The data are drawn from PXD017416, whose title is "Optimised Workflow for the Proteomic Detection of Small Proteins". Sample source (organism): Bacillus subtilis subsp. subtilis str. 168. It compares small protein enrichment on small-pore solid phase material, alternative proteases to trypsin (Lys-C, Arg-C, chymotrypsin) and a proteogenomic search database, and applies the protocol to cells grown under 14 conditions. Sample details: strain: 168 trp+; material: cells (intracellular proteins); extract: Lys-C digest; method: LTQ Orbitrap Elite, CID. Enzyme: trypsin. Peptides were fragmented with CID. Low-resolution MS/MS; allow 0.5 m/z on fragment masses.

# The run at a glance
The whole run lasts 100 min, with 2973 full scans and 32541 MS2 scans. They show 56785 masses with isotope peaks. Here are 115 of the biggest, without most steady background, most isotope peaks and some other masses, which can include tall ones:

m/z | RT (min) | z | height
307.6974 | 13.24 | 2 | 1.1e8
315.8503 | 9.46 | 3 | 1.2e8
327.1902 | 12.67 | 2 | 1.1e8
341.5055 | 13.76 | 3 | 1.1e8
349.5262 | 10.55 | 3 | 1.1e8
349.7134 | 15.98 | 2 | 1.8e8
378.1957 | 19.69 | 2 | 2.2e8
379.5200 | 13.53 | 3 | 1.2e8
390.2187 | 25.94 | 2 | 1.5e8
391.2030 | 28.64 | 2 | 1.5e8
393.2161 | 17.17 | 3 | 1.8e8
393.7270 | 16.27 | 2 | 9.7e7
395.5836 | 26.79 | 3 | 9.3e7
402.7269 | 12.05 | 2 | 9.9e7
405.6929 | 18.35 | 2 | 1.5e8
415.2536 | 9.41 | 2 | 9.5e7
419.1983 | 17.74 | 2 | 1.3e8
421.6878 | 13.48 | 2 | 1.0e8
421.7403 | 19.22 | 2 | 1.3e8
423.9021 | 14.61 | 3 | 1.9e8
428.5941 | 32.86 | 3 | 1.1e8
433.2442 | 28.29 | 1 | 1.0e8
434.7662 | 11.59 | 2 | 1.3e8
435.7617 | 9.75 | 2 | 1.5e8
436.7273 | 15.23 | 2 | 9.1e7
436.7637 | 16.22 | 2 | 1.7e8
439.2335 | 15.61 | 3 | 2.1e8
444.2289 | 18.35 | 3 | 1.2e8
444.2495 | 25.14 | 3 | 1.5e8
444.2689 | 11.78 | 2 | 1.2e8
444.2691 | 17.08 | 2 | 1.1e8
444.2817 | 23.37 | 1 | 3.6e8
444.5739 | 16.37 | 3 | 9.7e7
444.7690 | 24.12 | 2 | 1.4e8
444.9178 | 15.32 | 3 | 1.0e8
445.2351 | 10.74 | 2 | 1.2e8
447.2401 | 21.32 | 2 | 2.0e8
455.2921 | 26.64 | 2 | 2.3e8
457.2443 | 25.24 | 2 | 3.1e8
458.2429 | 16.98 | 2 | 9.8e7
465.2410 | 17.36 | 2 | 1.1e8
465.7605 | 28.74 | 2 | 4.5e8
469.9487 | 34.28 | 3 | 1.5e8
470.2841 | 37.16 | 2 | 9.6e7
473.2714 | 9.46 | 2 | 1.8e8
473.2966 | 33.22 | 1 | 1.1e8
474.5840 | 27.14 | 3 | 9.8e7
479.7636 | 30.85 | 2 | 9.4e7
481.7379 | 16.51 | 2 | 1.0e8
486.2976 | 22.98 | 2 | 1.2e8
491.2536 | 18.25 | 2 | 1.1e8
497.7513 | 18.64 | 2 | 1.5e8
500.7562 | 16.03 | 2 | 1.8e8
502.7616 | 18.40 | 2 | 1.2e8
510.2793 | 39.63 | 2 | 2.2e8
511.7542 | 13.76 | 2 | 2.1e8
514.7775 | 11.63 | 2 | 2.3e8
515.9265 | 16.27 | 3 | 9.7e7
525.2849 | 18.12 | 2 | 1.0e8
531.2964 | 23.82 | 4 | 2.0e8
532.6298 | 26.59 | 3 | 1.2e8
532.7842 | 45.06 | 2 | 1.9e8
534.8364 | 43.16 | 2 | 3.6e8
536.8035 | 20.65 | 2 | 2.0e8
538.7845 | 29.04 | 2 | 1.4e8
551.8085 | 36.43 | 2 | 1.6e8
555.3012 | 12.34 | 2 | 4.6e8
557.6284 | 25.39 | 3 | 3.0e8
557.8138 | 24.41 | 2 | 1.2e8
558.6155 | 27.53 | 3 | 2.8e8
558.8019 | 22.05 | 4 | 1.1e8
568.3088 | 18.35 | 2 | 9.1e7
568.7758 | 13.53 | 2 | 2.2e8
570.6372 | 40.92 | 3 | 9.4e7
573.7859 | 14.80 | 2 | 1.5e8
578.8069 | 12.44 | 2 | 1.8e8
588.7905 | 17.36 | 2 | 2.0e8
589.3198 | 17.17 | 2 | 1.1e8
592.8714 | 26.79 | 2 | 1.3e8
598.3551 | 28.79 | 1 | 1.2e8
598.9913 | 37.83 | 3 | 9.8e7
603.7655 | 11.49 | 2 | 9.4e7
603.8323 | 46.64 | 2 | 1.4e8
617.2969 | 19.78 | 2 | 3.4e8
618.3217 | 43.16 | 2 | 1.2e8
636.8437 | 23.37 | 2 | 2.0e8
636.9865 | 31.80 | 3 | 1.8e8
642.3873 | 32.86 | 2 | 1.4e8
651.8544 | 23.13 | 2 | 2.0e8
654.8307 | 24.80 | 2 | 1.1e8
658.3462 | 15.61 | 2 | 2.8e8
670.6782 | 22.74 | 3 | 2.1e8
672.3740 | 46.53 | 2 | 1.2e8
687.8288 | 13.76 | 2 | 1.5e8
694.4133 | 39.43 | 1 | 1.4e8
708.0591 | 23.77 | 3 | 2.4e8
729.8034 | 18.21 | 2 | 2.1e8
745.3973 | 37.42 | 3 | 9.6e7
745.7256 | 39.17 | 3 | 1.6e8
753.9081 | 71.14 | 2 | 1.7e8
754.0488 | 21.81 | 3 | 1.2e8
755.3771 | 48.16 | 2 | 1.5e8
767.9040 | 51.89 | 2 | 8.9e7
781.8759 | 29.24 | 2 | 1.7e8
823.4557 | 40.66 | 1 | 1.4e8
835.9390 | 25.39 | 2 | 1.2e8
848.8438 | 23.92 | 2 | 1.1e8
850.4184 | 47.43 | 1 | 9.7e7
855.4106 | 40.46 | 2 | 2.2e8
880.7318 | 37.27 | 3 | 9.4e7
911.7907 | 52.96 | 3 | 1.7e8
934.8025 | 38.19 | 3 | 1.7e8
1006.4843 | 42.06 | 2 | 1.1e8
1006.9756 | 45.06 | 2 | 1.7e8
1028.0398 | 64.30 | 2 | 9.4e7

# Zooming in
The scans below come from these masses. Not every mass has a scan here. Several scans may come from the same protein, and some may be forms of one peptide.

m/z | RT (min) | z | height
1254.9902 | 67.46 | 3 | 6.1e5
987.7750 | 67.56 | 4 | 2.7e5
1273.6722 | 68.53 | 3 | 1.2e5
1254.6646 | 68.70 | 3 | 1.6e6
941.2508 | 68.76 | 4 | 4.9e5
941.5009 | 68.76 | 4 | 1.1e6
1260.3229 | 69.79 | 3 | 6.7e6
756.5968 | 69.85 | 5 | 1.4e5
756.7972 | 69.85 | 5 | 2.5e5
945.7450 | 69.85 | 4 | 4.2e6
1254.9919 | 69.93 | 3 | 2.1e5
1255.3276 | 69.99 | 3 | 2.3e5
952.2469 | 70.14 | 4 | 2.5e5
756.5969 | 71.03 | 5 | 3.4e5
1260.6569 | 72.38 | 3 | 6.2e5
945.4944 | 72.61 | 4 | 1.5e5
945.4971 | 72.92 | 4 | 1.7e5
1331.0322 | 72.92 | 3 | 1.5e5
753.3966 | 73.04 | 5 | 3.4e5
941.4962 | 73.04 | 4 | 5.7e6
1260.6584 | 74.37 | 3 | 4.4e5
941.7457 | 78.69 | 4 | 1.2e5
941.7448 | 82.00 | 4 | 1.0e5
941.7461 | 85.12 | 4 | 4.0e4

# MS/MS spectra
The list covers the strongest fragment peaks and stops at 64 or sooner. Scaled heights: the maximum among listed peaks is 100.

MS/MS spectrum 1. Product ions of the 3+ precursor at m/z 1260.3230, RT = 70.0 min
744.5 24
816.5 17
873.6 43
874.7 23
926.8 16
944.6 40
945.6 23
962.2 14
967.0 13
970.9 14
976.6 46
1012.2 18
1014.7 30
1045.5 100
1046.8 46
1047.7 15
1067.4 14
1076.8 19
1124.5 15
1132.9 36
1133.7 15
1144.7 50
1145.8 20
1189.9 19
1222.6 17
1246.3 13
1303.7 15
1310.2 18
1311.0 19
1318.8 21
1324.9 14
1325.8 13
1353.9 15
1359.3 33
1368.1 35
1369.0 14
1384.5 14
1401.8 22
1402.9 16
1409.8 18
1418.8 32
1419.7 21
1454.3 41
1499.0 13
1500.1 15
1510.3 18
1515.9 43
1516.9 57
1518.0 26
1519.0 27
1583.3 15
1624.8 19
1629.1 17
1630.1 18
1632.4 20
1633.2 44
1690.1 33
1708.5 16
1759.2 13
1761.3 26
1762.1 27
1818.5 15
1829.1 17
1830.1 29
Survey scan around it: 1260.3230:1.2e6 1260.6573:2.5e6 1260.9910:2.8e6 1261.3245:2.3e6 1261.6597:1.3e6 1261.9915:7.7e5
Proposed peptides: {"LN[Deamidated]GGAM[Oxidation]RVPTPNVSLVDLVAELNQEVTAEEVNAALK": "70%"}
Source protein: Glyceraldehyde-3-phosphate dehydrogenase 1 (gapA, P09124), if the peptide is right
Ion assignments: 744.5 = y7, 816.5 = b8, 873.6 = y8, 874.7 = y8 isotope, 926.8 = b18^2, 944.6 = y9, 945.6 = y9 isotope, 1014.7 = b10, 1045.5 = y10, 1132.9 = b22^2, 1144.7 = y11, 1145.8 = y11 isotope, 1189.9 = b23^2, 1324.9 = b13, 1325.8 = b13 isotope, 1368.1 = b26^2, 1401.8 = y13, 1402.9 = y13 isotope, 1515.9 = y14, 1629.1 = y15, 1630.1 = y15 isotope, 1632.4 = b31^2, 1829.1 = y17

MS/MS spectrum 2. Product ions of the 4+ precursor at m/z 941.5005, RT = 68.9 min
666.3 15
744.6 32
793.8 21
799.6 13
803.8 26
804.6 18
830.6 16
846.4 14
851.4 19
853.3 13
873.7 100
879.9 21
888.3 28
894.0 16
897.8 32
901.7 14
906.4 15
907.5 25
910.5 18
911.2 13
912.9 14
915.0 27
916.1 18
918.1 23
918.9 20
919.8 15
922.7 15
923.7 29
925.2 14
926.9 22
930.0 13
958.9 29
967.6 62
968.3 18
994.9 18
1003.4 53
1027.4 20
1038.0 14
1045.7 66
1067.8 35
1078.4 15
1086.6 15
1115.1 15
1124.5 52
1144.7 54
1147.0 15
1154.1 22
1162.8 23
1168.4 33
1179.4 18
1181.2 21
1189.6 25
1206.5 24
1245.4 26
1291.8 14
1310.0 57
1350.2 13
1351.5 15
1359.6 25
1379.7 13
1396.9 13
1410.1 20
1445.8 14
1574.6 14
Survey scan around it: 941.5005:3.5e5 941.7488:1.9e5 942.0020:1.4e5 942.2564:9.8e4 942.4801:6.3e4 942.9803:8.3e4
Proposed peptides: {"LNGGAMRVPTPNVSLVDLVAELNQEVTAEEVNAALK isolated at M+1": "70%", "LN[Deamidated]GGAMRVPTPNVSLVDLVAELNQEVTAEEVNAALK": "10%"}
Source protein: Glyceraldehyde-3-phosphate dehydrogenase 1 (gapA, P09124), if the peptide is right
Ion assignments under the best match: 744.6 = y7, 799.6 = b8, 873.7 = y8, 918.1 = b18^2, 967.6 = b19^2, 1003.4 = b20^2, 1045.7 = y10, 1067.8 = b21^2, 1124.5 = b22^2, 1144.7 = y11, 1181.2 = b23^2, 1245.4 = b24^2, 1310.0 = b25^2, 1359.6 = b26^2, 1410.1 = b27^2, 1574.6 = b30^2

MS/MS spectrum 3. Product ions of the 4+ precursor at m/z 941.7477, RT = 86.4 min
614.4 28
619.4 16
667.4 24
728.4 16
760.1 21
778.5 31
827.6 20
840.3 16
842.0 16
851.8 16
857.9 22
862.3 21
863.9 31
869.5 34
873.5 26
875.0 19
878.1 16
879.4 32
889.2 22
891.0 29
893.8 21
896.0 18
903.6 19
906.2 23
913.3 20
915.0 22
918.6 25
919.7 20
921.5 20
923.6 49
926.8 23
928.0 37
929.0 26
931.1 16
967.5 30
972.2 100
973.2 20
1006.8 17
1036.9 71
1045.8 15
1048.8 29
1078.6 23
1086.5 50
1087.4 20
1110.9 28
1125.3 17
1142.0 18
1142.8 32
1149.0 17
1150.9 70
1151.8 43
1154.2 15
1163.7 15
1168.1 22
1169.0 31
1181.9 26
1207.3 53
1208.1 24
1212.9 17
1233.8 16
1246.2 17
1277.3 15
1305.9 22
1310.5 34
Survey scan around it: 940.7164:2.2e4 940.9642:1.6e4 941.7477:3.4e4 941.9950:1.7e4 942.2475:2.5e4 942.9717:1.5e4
Proposed peptides: no peptide assigned

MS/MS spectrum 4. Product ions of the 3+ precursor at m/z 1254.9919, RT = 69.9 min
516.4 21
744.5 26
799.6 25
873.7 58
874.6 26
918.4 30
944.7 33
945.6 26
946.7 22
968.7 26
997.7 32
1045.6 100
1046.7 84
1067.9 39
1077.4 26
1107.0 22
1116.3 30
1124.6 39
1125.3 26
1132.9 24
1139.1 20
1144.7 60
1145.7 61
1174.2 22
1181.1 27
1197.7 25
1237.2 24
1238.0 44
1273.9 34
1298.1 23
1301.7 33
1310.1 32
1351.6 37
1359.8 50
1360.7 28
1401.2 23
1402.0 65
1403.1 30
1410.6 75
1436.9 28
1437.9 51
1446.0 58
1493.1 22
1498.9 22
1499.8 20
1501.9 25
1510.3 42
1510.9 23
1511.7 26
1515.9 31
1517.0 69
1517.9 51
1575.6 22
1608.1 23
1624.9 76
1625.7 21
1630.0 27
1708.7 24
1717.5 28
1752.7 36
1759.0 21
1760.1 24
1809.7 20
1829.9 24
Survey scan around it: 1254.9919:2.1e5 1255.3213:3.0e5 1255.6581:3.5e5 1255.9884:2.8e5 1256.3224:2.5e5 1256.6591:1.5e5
Proposed peptides: {"LNGGAMRVPTPNVSLVDLVAELNQ[Deamidated]EVTAEEVNAALK": "45%", "LNGGAMRVPTPNVSLVDLVAELN[Deamidated]QEVTAEEVNAALK": "30%", "LN[Deamidated]GGAMRVPTPNVSLVDLVAELNQEVTAEEVNAALK": "5%", "LNGGAMRVPTPN[Deamidated]VSLVDLVAELNQEVTAEEVNAALK": "5%"}
Too few site-determining ions to place the modification firmly.
Source protein: Glyceraldehyde-3-phosphate dehydrogenase 1 (gapA, P09124)
Ion assignments under the best match: 516.4 = y5 or a6, 744.5 = y7, 799.6 = b8, 873.7 = y8, 874.6 = y8 isotope, 918.4 = b18^2, 944.7 = y9, 997.7 = b10, 1045.6 = y10, 1046.7 = y10 isotope, 1067.9 = b21^2, 1124.6 = b22^2, 1144.7 = y11, 1273.9 = y12, 1310.1 = b25^2, 1359.8 = b26^2, 1410.6 = b27^2, 1436.9 = b28-H2O^2, 1446.0 = b28^2, 1498.9 = y14-H2O, 1499.8 = y14-H2O isotope, 1510.3 = b29^2, 1517.0 = y14, 1517.9 = y14 isotope, 1630.0 = y15, 1752.7 = b34^2, 1759.0 = y16, 1760.1 = y16 isotope

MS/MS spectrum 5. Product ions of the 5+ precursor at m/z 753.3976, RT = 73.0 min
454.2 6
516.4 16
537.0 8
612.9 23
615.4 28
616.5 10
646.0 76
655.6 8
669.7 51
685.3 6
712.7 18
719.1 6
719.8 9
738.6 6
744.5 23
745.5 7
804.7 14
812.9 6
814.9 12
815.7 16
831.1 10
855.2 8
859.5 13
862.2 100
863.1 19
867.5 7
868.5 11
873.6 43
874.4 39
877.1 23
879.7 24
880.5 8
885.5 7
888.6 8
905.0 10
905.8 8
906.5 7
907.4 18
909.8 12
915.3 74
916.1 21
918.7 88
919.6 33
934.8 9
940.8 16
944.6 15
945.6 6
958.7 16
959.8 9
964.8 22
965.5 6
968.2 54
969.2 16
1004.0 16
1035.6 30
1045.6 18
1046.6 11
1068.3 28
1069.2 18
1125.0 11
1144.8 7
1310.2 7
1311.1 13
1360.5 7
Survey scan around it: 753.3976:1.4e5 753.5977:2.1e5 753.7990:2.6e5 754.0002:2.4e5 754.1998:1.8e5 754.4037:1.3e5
Proposed peptides: {"LN[Deamidated]GGAMRVPTPNVSLVDLVAELNQEVTAEEVNAALK": "60%", "LNGGAMRVPTPN[Deamidated]VSLVDLVAELNQEVTAEEVNAALK": "10%"}
Too few site-determining ions to place the modification firmly.
Source protein: Glyceraldehyde-3-phosphate dehydrogenase 1 (gapA, P09124), if the peptide is right
Ion assignments under the best match: 516.4 = y5, 615.4 = y6, 616.5 = y6 isotope, 744.5 = y7, 745.5 = y7 isotope, 804.7 = b16^2, 862.2 = b17^2, 873.6 = y8, 879.7 = y16^2, 880.5 = b9-NH3, 915.3 = y17^2, 918.7 = b18^2, 944.6 = y9, 945.6 = y9 isotope, 964.8 = y18^2, 968.2 = b19^2, 1004.0 = b20^2, 1045.6 = y10, 1046.6 = y10 isotope, 1068.3 = b21^2, 1125.0 = b22^2, 1144.8 = y11, 1310.2 = b25^2

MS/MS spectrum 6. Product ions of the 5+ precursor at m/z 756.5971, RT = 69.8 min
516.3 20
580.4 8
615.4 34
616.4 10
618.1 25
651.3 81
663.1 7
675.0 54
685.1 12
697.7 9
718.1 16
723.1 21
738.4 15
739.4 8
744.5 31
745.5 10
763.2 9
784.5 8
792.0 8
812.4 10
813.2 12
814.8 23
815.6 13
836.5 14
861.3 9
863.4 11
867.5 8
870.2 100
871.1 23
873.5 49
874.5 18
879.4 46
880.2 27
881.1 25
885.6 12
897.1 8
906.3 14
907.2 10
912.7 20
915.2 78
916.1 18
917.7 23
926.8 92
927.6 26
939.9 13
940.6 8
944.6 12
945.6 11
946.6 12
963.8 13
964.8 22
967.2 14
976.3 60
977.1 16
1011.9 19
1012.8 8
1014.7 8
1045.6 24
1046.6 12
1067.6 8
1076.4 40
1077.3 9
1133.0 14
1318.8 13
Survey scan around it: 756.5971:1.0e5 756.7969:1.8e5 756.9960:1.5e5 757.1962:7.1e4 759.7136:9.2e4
Proposed peptides: {"LN[Deamidated]GGAM[Oxidation]RVPTPNVSLVDLVAELNQEVTAEEVNAALK": "55%", "LNGGAM[Oxidation]RVPTPN[Deamidated]VSLVDLVAELNQEVTAEEVNAALK": "15%"}
Too few site-determining ions to place the modification firmly.
Source protein: Glyceraldehyde-3-phosphate dehydrogenase 1 (gapA, P09124), if the peptide is right
Ion assignments under the best match: 516.3 = y5, 615.4 = y6, 616.4 = y6 isotope, 663.1 = b13^2, 744.5 = y7, 745.5 = y7 isotope, 763.2 = b15^2, 870.2 = b17^2, 873.5 = y8, 874.5 = y8 isotope, 915.2 = y17^2, 926.8 = b18^2, 944.6 = y9, 964.8 = y18^2, 967.2 = b19-H2O^2, 976.3 = b19^2, 1014.7 = b10, 1045.6 = y10, 1046.6 = y10 isotope, 1076.4 = b21^2, 1133.0 = b22^2

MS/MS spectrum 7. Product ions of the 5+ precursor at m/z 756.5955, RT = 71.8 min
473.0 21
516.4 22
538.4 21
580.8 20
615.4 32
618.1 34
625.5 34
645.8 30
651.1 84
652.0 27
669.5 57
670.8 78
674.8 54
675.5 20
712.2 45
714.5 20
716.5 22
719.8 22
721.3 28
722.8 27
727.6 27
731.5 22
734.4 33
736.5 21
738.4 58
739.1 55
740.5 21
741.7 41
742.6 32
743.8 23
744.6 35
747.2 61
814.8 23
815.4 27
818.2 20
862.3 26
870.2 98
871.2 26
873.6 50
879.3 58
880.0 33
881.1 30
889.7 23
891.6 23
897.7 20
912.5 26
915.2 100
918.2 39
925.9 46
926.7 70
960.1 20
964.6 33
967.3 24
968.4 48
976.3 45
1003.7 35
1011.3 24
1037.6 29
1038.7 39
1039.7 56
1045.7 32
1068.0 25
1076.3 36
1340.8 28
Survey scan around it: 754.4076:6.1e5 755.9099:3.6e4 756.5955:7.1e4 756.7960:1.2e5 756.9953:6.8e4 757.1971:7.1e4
Proposed peptides: {"LN[Deamidated]GGAM[Oxidation]RVPTPNVSLVDLVAELNQEVTAEEVNAALK": "40%", "LNGGAM[Oxidation]RVPTPN[Deamidated]VSLVDLVAELNQEVTAEEVNAALK": "35%"}
Too few site-determining ions to place the modification firmly.
Source protein: Glyceraldehyde-3-phosphate dehydrogenase 1 (gapA, P09124), if the peptide is right
Ion assignments under the best match: 473.0 = y9^2, 516.4 = y5, 615.4 = y6, 744.6 = y7, 870.2 = b17^2, 873.6 = y8, 915.2 = y17^2, 926.7 = b18^2, 964.6 = y18^2, 976.3 = b19^2, 1045.7 = y10, 1076.3 = b21^2

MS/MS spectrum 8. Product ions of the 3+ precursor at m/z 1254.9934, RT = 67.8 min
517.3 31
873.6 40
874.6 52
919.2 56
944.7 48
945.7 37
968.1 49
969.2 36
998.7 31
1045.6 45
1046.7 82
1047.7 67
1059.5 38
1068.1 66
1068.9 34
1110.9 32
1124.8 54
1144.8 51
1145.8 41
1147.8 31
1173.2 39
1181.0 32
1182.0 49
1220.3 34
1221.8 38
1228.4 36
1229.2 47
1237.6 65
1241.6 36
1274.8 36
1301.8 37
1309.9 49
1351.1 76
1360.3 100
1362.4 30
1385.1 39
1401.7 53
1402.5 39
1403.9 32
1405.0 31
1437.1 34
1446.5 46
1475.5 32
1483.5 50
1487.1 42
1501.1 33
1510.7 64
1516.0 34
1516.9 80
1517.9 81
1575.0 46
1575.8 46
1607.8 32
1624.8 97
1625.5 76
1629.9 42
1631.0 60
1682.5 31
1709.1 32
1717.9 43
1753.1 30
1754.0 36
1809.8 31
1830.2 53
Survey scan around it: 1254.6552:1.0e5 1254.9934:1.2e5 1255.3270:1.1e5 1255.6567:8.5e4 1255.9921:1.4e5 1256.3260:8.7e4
Proposed peptides: {"LN[Deamidated]GGAMRVPTPNVSLVDLVAELNQEVTAEEVNAALK": "75%", "LNGGAMRVPTPN[Deamidated]VSLVDLVAELNQEVTAEEVNAALK": "5%"}
Too few site-determining ions to place the modification firmly.
Source protein: Glyceraldehyde-3-phosphate dehydrogenase 1 (gapA, P09124), if the peptide is right
Ion assignments under the best match: 873.6 = y8, 944.7 = y9, 945.7 = y9 isotope, 968.1 = b19^2, 998.7 = b10, 1045.6 = y10, 1068.1 = b21^2, 1124.8 = b22^2, 1144.8 = y11, 1145.8 = y11 isotope, 1182.0 = b23^2, 1228.4 = y23^2, 1401.7 = y13, 1510.7 = b29^2, 1516.0 = y14, 1575.0 = b30^2, 1607.8 = b16, 1624.8 = b31^2

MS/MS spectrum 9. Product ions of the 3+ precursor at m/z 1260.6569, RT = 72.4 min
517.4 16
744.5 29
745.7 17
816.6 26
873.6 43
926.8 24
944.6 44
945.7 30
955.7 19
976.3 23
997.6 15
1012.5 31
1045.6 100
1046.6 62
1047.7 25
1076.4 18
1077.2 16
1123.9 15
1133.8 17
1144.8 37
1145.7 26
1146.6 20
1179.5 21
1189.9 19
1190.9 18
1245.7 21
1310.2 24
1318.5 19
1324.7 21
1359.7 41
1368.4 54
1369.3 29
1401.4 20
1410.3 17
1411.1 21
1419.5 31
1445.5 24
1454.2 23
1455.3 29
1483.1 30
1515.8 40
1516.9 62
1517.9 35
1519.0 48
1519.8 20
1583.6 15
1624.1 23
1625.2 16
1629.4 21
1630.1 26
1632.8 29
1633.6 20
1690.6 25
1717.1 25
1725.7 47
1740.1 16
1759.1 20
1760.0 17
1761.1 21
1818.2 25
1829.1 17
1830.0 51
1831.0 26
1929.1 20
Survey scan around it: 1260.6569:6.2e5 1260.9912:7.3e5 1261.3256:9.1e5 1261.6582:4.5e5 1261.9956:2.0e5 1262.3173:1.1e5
Proposed peptides: {"LNGGAM[Oxidation]R[Deamidated]VPTPNVSLVDLVAELN[Deamidated]QEVTAEEVNAALK": "30%", "LN[Deamidated]GGAM[Oxidation]RVPTPNVSLVDLVAELN[Deamidated]QEVTAEEVNAALK": "25%", "LN[Deamidated]GGAM[Oxidation]RVPTPN[Deamidated]VSLVDLVAELNQEVTAEEVNAALK": "15%", "LNGGAM[Oxidation]R[Deamidated]VPTPNVSLVDLVAELNQ[Deamidated]EVTAEEVNAALK": "5%"}
Too few site-determining ions to place the modification firmly.
Source protein: Glyceraldehyde-3-phosphate dehydrogenase 1 (gapA, P09124), if the peptide is right
Ion assignments under the best match: 744.5 = y7, 816.6 = b8, 873.6 = y8, 926.8 = b18^2, 944.6 = y9, 945.7 = y9 isotope, 976.3 = b19^2, 997.6 = b10-NH3, 1045.6 = y10, 1046.6 = y10 isotope, 1076.4 = b21^2, 1144.8 = y11, 1145.7 = y11 isotope, 1324.7 = b13, 1368.4 = b26^2, 1445.5 = b28-H2O^2, 1454.2 = b28^2, 1483.1 = y28^2, 1516.9 = y14, 1517.9 = y14 isotope, 1519.0 = b29^2, 1583.6 = b30^2, 1624.1 = b16 or b31-H2O^2, 1630.1 = y15, 1632.8 = b31^2, 1725.7 = b33^2, 1759.1 = y16, 1760.0 = y16 isotope, 1761.1 = b34^2, 1830.0 = y17, 1831.0 = y17 isotope, 1929.1 = y18

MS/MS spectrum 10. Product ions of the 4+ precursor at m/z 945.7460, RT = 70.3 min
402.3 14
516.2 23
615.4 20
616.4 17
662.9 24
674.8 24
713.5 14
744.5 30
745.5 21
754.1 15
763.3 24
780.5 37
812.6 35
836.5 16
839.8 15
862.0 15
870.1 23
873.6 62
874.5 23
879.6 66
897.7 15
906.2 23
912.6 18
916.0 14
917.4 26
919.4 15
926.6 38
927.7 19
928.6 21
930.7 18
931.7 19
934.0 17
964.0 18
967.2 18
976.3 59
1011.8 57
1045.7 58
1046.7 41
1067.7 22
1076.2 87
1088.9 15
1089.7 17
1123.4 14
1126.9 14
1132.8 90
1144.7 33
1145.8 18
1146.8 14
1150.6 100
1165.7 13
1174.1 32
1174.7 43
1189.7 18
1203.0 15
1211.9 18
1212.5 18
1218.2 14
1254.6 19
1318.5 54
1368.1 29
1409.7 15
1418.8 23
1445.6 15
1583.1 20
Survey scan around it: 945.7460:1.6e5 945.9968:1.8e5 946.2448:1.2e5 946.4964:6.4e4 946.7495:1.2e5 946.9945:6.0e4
Proposed peptides: {"LNGGAM[Oxidation]RVPTPN[Deamidated]VSLVDLVAELNQEVTAEEVNAALK isolated at M+1": "50%", "LN[Deamidated]GGAM[Oxidation]RVPTPNVSLVDLVAELNQ[Deamidated]EVTAEEVNAALK": "20%", "LN[Deamidated]GGAM[Oxidation]RVPTPNVSLVDLVAELN[Deamidated]QEVTAEEVNAALK": "10%"}
Source protein: Glyceraldehyde-3-phosphate dehydrogenase 1 (gapA, P09124), if the peptide is right
Ion assignments under the best match: 402.3 = y4, 615.4 = y6, 662.9 = b13^2, 744.5 = y7, 763.3 = b15^2, 812.6 = b16^2, 870.1 = b17^2, 873.6 = y8, 874.5 = y8 isotope, 879.6 = y16^2, 912.6 = b9, 926.6 = b18^2, 967.2 = b19-H2O^2, 976.3 = b19^2, 1011.8 = b20^2, 1045.7 = y10, 1046.7 = y10 isotope, 1076.2 = b21^2, 1132.8 = b22^2, 1144.7 = y11, 1145.8 = y11 isotope, 1165.7 = y33^3, 1189.7 = b23^2, 1318.5 = b25^2, 1368.1 = b26^2, 1583.1 = b30^2

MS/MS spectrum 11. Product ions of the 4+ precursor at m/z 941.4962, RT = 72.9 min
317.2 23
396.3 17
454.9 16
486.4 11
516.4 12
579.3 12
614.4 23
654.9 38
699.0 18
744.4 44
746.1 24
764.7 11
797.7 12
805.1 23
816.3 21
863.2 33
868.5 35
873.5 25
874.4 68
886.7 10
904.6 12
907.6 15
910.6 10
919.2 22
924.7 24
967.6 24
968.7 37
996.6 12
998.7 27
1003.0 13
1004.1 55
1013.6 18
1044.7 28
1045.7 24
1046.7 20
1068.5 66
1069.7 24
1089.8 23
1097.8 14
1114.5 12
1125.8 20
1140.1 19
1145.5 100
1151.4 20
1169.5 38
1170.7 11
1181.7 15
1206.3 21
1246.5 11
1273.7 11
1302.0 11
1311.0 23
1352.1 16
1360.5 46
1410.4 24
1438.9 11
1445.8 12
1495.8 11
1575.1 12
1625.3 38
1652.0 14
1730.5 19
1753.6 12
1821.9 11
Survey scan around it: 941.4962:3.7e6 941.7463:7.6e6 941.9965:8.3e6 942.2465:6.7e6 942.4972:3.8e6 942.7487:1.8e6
Proposed peptides: {"LN[Deamidated]GGAMRVPTPNVSLVDLVAELNQEVTAEEVNAALK": "35%"}
Source protein: Glyceraldehyde-3-phosphate dehydrogenase 1 (gapA, P09124), if the peptide is right
Ion assignments: 396.3 = b5-H2O, 516.4 = y5, 654.9 = b13^2, 744.4 = y7, 873.5 = y8, 998.7 = b10, 1068.5 = b21^2, 1181.7 = b23^2 or a12, 1273.7 = y12, 1410.4 = b27^2, 1445.8 = b28^2, 1575.1 = b30^2, 1730.5 = y33-H2O^2

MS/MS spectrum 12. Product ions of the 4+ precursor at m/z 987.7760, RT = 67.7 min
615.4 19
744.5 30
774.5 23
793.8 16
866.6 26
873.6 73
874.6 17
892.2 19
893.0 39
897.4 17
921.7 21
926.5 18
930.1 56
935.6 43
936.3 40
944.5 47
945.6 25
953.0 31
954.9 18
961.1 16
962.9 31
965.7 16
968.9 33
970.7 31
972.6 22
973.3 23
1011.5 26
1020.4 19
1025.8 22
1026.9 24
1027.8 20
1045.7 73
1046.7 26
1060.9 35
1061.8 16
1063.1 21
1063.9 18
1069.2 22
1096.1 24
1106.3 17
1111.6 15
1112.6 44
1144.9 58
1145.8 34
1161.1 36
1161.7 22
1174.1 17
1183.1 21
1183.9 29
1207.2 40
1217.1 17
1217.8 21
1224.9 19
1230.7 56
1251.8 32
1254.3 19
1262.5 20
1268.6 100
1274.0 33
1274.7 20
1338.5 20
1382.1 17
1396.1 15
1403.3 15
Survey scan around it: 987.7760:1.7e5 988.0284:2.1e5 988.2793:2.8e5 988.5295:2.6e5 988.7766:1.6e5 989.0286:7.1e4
Proposed peptides: {"GKLN[Deamidated]GGAMRVPTPNVSLVDLVAELNQEVTAEEVNAALK": "55%", "GKLNGGAMRVPTPN[Deamidated]VSLVDLVAELNQEVTAEEVNAALK": "10%"}
Too few site-determining ions to place the modification firmly.
Source protein: Glyceraldehyde-3-phosphate dehydrogenase 1 (gapA, P09124), if the peptide is right
Ion assignments under the best match: 615.4 = y6, 744.5 = y7, 774.5 = b23^3, 873.6 = y8, 874.6 = y8 isotope, 897.4 = b18^2, 944.5 = y9, 945.6 = y9 isotope, 954.9 = b19^2, 968.9 = b28^3, 1011.5 = b20^2, 1045.7 = y10, 1046.7 = y10 isotope, 1060.9 = b21^2, 1096.1 = b22^2, 1144.9 = y11, 1145.8 = y11 isotope, 1161.1 = b23^2, 1183.9 = b12, 1230.7 = b36^3, 1274.0 = y12, 1338.5 = b26^2

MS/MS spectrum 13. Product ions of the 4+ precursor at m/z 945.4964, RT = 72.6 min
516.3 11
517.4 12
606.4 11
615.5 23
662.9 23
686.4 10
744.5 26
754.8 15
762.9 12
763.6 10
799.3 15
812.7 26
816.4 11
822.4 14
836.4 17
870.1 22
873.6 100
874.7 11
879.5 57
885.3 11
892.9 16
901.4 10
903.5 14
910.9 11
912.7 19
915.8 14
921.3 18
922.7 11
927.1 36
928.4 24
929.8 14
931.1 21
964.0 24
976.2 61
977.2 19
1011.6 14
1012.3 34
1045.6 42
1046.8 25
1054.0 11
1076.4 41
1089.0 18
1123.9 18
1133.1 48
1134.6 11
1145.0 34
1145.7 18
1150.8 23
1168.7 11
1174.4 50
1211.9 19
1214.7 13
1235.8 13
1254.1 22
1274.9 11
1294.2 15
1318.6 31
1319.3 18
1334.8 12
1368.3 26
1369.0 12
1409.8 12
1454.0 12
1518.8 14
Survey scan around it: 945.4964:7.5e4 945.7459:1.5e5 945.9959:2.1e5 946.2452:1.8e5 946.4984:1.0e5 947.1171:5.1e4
Proposed peptides: {"LN[Deamidated]GGAM[Oxidation]RVPTPNVSLVDLVAELNQEVTAEEVNAALK": "75%", "LNGGAM[Oxidation]R[Deamidated]VPTPNVSLVDLVAELNQEVTAEEVNAALK": "10%"}
Too few site-determining ions to place the modification firmly.
Source protein: Glyceraldehyde-3-phosphate dehydrogenase 1 (gapA, P09124)
Ion assignments under the best match: 516.3 = y5, 615.5 = y6, 662.9 = b13^2, 744.5 = y7, 762.9 = b15^2, 812.7 = b16^2, 816.4 = b8, 870.1 = b17^2, 873.6 = y8, 874.7 = y8 isotope, 879.5 = y16^2, 976.2 = b19^2, 1011.6 = b20^2, 1045.6 = y10, 1076.4 = b21^2, 1123.9 = b22-H2O^2, 1133.1 = b22^2, 1145.0 = y11, 1254.1 = b24^2, 1318.6 = b25^2, 1334.8 = y25^2, 1454.0 = b28^2

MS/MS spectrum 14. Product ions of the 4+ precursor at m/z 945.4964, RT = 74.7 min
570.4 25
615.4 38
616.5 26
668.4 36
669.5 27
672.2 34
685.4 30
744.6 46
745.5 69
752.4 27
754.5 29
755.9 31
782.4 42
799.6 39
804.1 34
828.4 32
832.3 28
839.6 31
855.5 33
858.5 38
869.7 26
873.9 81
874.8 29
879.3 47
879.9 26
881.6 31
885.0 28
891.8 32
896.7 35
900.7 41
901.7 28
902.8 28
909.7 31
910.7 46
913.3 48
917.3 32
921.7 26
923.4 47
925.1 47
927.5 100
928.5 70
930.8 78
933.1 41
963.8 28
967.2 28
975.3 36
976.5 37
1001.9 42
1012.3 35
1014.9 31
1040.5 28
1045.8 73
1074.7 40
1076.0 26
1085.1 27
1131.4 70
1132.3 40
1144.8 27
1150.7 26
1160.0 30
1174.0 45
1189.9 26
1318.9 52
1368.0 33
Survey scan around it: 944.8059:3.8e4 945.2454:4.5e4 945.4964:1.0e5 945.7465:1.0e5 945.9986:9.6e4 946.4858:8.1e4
Proposed peptides: {"LN[Deamidated]GGAM[Oxidation]RVPTPNVSLVDLVAELNQEVTAEEVNAALK": "20%", "LNGGAM[Oxidation]RVPTPNVSLVDLVAELNQEVTAEEVNAALK isolated at M+1": "5%"}
Source protein: Glyceraldehyde-3-phosphate dehydrogenase 1 (gapA, P09124), if the peptide is right
Ion assignments under the best match: 615.4 = y6, 744.6 = y7, 873.9 = y8, 874.8 = y8 isotope, 879.9 = y16^2, 967.2 = b19-H2O^2, 976.5 = b19^2, 1045.8 = y10, 1144.8 = y11, 1189.9 = b23^2, 1368.0 = b26^2

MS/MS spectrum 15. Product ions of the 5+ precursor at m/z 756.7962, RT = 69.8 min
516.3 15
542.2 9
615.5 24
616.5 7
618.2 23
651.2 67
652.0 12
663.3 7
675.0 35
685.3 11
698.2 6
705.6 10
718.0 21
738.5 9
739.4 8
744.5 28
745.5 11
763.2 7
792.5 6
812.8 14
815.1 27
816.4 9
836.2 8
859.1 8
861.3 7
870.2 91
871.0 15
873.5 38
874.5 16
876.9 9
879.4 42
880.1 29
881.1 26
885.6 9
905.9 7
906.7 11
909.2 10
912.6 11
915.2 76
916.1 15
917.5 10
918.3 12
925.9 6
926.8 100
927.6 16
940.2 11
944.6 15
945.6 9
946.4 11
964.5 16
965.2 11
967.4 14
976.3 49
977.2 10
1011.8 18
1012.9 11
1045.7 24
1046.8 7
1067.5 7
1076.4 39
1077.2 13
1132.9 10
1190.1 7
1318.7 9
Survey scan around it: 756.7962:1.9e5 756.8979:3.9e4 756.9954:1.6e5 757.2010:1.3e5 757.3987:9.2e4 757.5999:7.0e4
Proposed peptides: {"LN[Deamidated]GGAM[Oxidation]RVPTPN[Deamidated]VSLVDLVAELNQEVTAEEVNAALK": "45%", "LN[Deamidated]GGAM[Oxidation]R[Deamidated]VPTPNVSLVDLVAELNQEVTAEEVNAALK": "20%", "LNGGAM[Oxidation]R[Deamidated]VPTPN[Deamidated]VSLVDLVAELNQEVTAEEVNAALK": "10%", "LN[Deamidated]GGAM[Oxidation]RVPTPNVSLVDLVAELNQEVTAEEVNAALK isolated at M+1": "10%"}
Source protein: Glyceraldehyde-3-phosphate dehydrogenase 1 (gapA, P09124)
Ion assignments under the best match: 516.3 = y5, 615.5 = y6, 616.5 = y6 isotope, 663.3 = b13^2, 744.5 = y7, 745.5 = y7 isotope, 815.1 = y15^2, 873.5 = y8, 874.5 = y8 isotope, 915.2 = y17^2, 926.8 = b18^2, 944.6 = y9, 945.6 = y9 isotope, 964.5 = y18^2, 976.3 = b19^2, 1045.7 = y10, 1046.8 = y10 isotope, 1076.4 = b21^2, 1190.1 = b23^2, 1318.7 = b25^2

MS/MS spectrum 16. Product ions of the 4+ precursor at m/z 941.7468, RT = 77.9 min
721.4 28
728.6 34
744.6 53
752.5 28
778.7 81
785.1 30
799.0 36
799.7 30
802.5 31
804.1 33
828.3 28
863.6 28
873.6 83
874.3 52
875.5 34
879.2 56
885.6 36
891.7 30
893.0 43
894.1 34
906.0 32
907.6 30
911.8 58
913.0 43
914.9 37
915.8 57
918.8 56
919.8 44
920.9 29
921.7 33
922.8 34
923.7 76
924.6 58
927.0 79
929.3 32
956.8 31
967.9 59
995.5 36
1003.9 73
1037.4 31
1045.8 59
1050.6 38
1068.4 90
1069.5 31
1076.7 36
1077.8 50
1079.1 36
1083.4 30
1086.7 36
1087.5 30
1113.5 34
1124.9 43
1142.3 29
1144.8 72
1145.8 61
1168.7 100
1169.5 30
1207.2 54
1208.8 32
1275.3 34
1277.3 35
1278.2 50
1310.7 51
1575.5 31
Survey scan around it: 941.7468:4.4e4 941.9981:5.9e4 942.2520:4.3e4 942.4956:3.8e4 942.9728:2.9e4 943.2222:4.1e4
Proposed peptides: {"LN[Deamidated]GGAMRVPTPNVSLVDLVAELNQEVTAEEVNAALK isolated at M+1": "65%"}
Source protein: Glyceraldehyde-3-phosphate dehydrogenase 1 (gapA, P09124), if the peptide is right
Ion assignments: 744.6 = y7, 873.6 = y8, 918.8 = b18^2, 1003.9 = b20^2, 1045.8 = y10, 1068.4 = b21^2, 1124.9 = b22^2, 1144.8 = y11, 1145.8 = y11 isotope

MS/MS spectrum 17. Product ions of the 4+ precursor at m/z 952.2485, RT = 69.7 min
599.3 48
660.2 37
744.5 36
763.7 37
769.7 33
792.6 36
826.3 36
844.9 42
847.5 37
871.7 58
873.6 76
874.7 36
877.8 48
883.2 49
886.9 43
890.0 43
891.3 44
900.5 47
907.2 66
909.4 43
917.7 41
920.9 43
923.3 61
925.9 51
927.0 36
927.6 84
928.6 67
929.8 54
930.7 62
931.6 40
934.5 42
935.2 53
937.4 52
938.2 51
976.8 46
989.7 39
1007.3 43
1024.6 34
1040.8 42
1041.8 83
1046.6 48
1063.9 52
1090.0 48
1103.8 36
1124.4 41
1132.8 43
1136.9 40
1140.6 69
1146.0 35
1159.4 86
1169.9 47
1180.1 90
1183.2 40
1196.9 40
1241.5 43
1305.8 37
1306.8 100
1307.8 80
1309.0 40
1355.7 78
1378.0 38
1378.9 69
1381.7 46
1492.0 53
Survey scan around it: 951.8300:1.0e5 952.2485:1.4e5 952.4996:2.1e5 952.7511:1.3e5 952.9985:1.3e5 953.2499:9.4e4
Proposed peptides: {"[Formyl]-LNGGAM[Oxidation]RVPTPNVSLVDLVAELNQEVTAEEVNAALK": "25%"}
Source protein: Glyceraldehyde-3-phosphate dehydrogenase 1 (gapA, P09124), if the peptide is right
Ion assignments: 744.5 = y7, 873.6 = y8, 874.7 = y8 isotope, 989.7 = b19^2, 1146.0 = b22^2

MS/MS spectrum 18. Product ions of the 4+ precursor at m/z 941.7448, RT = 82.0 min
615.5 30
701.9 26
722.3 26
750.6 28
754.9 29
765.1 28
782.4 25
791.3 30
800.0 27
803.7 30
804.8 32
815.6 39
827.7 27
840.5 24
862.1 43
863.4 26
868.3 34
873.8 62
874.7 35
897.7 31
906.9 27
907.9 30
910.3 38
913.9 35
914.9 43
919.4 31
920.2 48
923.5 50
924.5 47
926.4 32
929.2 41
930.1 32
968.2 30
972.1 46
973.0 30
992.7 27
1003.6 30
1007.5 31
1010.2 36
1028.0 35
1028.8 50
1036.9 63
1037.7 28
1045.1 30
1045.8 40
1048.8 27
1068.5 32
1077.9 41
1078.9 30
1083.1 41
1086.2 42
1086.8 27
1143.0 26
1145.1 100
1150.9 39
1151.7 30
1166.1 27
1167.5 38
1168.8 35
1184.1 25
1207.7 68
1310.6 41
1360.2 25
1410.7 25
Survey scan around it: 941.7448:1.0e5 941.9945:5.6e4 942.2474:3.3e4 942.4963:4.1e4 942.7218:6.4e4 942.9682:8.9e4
Proposed peptides: {"LN[Deamidated]GGAMRVPTPNVSLVDLVAELNQEVTAEEVNAALK isolated at M+1": "70%", "LN[Deamidated]GGAMRVPTPNVSLVDLVAELNQ[Deamidated]EVTAEEVNAALK": "5%"}
The 1 Da shift has two readings: isotope or deamidation.
Source protein: Glyceraldehyde-3-phosphate dehydrogenase 1 (gapA, P09124), if the peptide is right
Ion assignments under the best match: 615.5 = y6, 804.8 = b16^2, 873.8 = y8, 874.7 = y8 isotope, 897.7 = b9, 968.2 = b19^2, 1003.6 = b20^2, 1045.8 = y10, 1068.5 = b21^2, 1145.1 = y11, 1310.6 = b25^2, 1410.7 = b27^2

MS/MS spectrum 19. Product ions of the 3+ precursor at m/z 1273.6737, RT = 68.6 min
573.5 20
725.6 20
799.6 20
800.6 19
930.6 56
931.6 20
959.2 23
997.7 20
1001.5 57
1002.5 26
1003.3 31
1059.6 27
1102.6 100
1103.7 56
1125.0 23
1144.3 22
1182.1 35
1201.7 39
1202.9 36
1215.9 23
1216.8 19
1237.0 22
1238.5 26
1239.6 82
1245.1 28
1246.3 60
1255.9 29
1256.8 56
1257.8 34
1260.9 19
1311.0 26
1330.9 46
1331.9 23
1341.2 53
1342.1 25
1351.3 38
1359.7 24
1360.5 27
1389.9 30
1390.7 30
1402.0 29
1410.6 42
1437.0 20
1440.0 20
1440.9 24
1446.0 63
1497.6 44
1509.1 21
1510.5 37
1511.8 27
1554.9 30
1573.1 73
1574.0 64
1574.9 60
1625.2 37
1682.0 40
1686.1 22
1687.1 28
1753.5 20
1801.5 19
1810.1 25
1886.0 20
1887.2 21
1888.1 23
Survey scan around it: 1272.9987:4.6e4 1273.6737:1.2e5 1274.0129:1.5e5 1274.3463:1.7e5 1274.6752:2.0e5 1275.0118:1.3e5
Proposed peptides: unidentified

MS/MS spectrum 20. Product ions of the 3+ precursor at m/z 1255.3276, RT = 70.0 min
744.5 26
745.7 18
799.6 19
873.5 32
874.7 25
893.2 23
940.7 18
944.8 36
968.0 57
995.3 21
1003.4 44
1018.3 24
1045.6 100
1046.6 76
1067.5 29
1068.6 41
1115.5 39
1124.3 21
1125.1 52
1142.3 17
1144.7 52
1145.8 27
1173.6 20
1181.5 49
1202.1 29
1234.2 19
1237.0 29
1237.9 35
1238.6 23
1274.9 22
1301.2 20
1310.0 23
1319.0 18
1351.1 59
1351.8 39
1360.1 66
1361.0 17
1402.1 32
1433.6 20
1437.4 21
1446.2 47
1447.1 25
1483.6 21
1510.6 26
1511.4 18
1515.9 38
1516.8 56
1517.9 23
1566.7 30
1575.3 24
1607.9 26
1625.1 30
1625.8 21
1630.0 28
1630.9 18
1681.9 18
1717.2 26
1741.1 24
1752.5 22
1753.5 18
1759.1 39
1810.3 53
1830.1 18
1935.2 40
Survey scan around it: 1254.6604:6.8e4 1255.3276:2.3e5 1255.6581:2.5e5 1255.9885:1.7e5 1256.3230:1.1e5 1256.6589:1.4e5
Proposed peptides: {"LN[Deamidated]GGAMRVPTPNVSLVDLVAELNQ[Deamidated]EVTAEEVNAALK": "30%", "LN[Deamidated]GGAMRVPTPNVSLVDLVAELN[Deamidated]QEVTAEEVNAALK": "25%", "LNGGAMRVPTPN[Deamidated]VSLVDLVAELNQ[Deamidated]EVTAEEVNAALK": "15%", "LNGGAMRVPTPN[Deamidated]VSLVDLVAELN[Deamidated]QEVTAEEVNAALK": "10%"}
Too few site-determining ions to place the modification firmly.
Source protein: Glyceraldehyde-3-phosphate dehydrogenase 1 (gapA, P09124), if the peptide is right
Ion assignments under the best match: 744.5 = y7, 873.5 = y8, 944.8 = y9, 968.0 = b19^2, 1003.4 = b20^2, 1045.6 = y10, 1046.6 = y10 isotope, 1125.1 = b22^2, 1144.7 = y11, 1145.8 = y11 isotope, 1181.5 = b23^2, 1360.1 = b26^2, 1437.4 = b28-H2O^2, 1446.2 = b28^2, 1516.8 = y14, 1517.9 = y14 isotope, 1566.7 = b30-H2O^2, 1575.3 = b30^2, 1607.9 = b16, 1625.1 = b31^2, 1630.0 = y15, 1630.9 = y15 isotope, 1681.9 = b32^2, 1759.1 = y16, 1830.1 = y17, 1935.2 = b19

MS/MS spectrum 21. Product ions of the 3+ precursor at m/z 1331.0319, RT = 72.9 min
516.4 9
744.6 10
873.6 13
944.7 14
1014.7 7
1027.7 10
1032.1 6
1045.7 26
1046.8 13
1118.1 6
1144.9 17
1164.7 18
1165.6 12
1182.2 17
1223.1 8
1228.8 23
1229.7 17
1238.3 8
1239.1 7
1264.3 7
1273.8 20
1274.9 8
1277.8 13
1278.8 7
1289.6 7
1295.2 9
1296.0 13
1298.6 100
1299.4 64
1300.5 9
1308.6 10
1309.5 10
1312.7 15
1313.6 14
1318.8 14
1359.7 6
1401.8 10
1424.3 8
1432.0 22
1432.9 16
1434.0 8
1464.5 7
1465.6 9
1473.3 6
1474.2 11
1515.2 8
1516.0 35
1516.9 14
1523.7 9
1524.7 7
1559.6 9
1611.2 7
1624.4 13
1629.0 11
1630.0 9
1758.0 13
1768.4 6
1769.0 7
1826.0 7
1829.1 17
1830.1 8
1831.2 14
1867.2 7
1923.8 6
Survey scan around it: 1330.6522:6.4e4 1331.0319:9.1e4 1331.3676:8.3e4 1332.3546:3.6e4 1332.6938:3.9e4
Proposed peptides: {"GK[Formyl]LNGGAM[Oxidation]RVPTPNVSLVDLVAELNQEVTAEEVNAALK": "20%", "[Formyl]-GKLNGGAM[Oxidation]RVPTPNVSLVDLVAELNQEVTAEEVNAALK": "10%"}
Too few site-determining ions to place the modification firmly.
Source protein: Glyceraldehyde-3-phosphate dehydrogenase 1 (gapA, P09124), if the peptide is right
Ion assignments under the best match: 516.4 = y5, 744.6 = y7, 873.6 = y8, 944.7 = y9, 1027.7 = y10-H2O, 1045.7 = y10, 1046.8 = y10 isotope, 1144.9 = y11, 1182.2 = b23^2, 1273.8 = y12, 1274.9 = y12 isotope, 1277.8 = y24^2, 1296.0 = b25^2, 1359.7 = b26^2, 1401.8 = y13, 1424.3 = b27^2, 1474.2 = b28^2, 1516.0 = y14, 1516.9 = y14 isotope, 1624.4 = b31^2, 1629.0 = y15, 1630.0 = y15 isotope, 1758.0 = y16, 1829.1 = y17, 1830.1 = y17 isotope, 1831.2 = b35^2

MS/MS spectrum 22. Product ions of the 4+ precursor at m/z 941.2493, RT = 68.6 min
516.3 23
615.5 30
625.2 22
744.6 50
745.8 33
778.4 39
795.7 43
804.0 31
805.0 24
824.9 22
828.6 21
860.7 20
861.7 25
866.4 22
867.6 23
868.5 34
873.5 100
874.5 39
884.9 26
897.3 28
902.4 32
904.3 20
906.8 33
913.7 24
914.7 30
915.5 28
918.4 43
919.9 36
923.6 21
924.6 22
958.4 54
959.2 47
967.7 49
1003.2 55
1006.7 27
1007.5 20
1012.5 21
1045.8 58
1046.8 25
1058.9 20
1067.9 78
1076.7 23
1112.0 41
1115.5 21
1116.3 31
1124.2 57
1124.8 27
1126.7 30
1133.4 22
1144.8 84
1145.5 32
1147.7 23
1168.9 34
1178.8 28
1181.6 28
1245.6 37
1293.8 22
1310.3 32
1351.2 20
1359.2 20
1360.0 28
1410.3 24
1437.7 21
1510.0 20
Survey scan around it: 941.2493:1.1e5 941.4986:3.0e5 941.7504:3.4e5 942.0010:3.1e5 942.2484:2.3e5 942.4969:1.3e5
Proposed peptides: {"LNGGAMRVPTPNVSLVDLVAELNQEVTAEEVNAALK": "90%"}
Source protein: Glyceraldehyde-3-phosphate dehydrogenase 1 (gapA, P09124)
Ion assignments: 516.3 = y5, 615.5 = y6, 744.6 = y7, 861.7 = b17^2, 873.5 = y8, 874.5 = y8 isotope, 918.4 = b18^2, 967.7 = b19^2, 1003.2 = b20^2, 1045.8 = y10, 1046.8 = y10 isotope, 1058.9 = b21-H2O^2, 1067.9 = b21^2, 1076.7 = b11-H2O, 1124.2 = b22^2, 1144.8 = y11, 1181.6 = b23^2, 1245.6 = b24^2, 1359.2 = b26^2, 1510.0 = b29^2

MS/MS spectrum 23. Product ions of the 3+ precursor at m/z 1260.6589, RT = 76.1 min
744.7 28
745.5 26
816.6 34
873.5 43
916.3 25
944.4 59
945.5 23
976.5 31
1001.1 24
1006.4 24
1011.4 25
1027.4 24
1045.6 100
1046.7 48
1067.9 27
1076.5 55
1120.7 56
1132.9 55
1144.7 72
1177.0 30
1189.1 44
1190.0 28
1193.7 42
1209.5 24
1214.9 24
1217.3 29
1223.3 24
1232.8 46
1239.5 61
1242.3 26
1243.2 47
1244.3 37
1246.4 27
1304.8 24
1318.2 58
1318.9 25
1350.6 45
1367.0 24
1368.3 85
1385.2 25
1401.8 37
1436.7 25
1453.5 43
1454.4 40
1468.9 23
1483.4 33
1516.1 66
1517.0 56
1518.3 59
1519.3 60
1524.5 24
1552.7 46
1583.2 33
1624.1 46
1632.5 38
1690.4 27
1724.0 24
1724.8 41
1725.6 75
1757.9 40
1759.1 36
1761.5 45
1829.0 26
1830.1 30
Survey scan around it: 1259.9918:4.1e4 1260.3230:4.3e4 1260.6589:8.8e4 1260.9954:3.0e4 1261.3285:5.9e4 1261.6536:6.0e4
Proposed peptides: {"LN[Deamidated]GGAM[Oxidation]RVPTPNVSLVDLVAELNQEVTAEEVNAALK isolated at M+1": "80%"}
Source protein: Glyceraldehyde-3-phosphate dehydrogenase 1 (gapA, P09124), if the peptide is right
Ion assignments: 744.7 = y7, 816.6 = b8, 873.5 = y8, 944.4 = y9, 945.5 = y9 isotope, 976.5 = b19^2, 1011.4 = b20^2, 1045.6 = y10, 1046.7 = y10 isotope, 1076.5 = b21^2, 1132.9 = b22^2, 1144.7 = y11, 1318.2 = b25^2, 1401.8 = y13, 1516.1 = y14, 1517.0 = y14 isotope, 1518.3 = b29^2, 1583.2 = b30^2, 1624.1 = b16, 1632.5 = b31^2, 1724.8 = b33^2, 1757.9 = y16, 1759.1 = y16 isotope, 1829.0 = y17, 1830.1 = y17 isotope

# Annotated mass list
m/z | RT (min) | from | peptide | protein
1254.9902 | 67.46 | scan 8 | LN[Deamidated]GGAMRVPTPNVSLVDLVAELNQEVTAEEVNAALK (uncertain) | gapA, if the peptide is right
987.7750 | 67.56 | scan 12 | GKLN[Deamidated]GGAMRVPTPNVSLVDLVAELNQEVTAEEVNAALK (uncertain) | gapA, if the peptide is right
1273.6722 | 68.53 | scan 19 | unassigned | -
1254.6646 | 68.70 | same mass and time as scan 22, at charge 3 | LNGGAMRVPTPNVSLVDLVAELNQEVTAEEVNAALK | gapA
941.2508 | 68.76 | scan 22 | LNGGAMRVPTPNVSLVDLVAELNQEVTAEEVNAALK | gapA
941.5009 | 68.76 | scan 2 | LNGGAMRVPTPNVSLVDLVAELNQEVTAEEVNAALK isolated at M+1 (uncertain) | gapA, if the peptide is right
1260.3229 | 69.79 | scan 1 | LN[Deamidated]GGAM[Oxidation]RVPTPNVSLVDLVAELNQEVTAEEVNAALK (uncertain) | gapA, if the peptide is right
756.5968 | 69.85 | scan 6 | LN[Deamidated]GGAM[Oxidation]RVPTPNVSLVDLVAELNQEVTAEEVNAALK (uncertain) | gapA, if the peptide is right
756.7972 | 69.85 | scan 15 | LN[Deamidated]GGAM[Oxidation]RVPTPN[Deamidated]VSLVDLVAELNQEVTAEEVNAALK (modification uncertain) | gapA
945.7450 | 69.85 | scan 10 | LNGGAM[Oxidation]RVPTPN[Deamidated]VSLVDLVAELNQEVTAEEVNAALK isolated at M+1 (uncertain) | gapA, if the peptide is right
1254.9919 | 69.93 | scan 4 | LNGGAMRVPTPNVSLVDLVAELNQ[Deamidated]EVTAEEVNAALK (site uncertain) | gapA
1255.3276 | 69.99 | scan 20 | LN[Deamidated]GGAMRVPTPNVSLVDLVAELNQ[Deamidated]EVTAEEVNAALK (only a guess) | gapA, if the peptide is right
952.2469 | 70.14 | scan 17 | [Formyl]-LNGGAM[Oxidation]RVPTPNVSLVDLVAELNQEVTAEEVNAALK (only a guess) | gapA, if the peptide is right
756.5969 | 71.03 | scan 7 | LN[Deamidated]GGAM[Oxidation]RVPTPNVSLVDLVAELNQEVTAEEVNAALK (only a guess) | gapA, if the peptide is right
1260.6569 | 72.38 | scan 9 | LNGGAM[Oxidation]R[Deamidated]VPTPNVSLVDLVAELN[Deamidated]QEVTAEEVNAALK (only a guess) | gapA, if the peptide is right
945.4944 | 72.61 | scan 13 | LN[Deamidated]GGAM[Oxidation]RVPTPNVSLVDLVAELNQEVTAEEVNAALK (site uncertain) | gapA
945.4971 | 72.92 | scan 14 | LN[Deamidated]GGAM[Oxidation]RVPTPNVSLVDLVAELNQEVTAEEVNAALK (only a guess) | gapA, if the peptide is right
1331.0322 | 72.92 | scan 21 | GK[Formyl]LNGGAM[Oxidation]RVPTPNVSLVDLVAELNQEVTAEEVNAALK (only a guess) | gapA, if the peptide is right
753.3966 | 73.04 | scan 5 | LN[Deamidated]GGAMRVPTPNVSLVDLVAELNQEVTAEEVNAALK (uncertain) | gapA, if the peptide is right
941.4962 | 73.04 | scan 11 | LN[Deamidated]GGAMRVPTPNVSLVDLVAELNQEVTAEEVNAALK (only a guess) | gapA, if the peptide is right
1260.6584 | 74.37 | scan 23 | LN[Deamidated]GGAM[Oxidation]RVPTPNVSLVDLVAELNQEVTAEEVNAALK isolated at M+1 (uncertain) | gapA, if the peptide is right
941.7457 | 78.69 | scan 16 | LN[Deamidated]GGAMRVPTPNVSLVDLVAELNQEVTAEEVNAALK isolated at M+1 (uncertain) | gapA, if the peptide is right
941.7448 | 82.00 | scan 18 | LN[Deamidated]GGAMRVPTPNVSLVDLVAELNQEVTAEEVNAALK isolated at M+1 (uncertain) | gapA, if the peptide is right
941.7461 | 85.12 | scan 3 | unassigned | -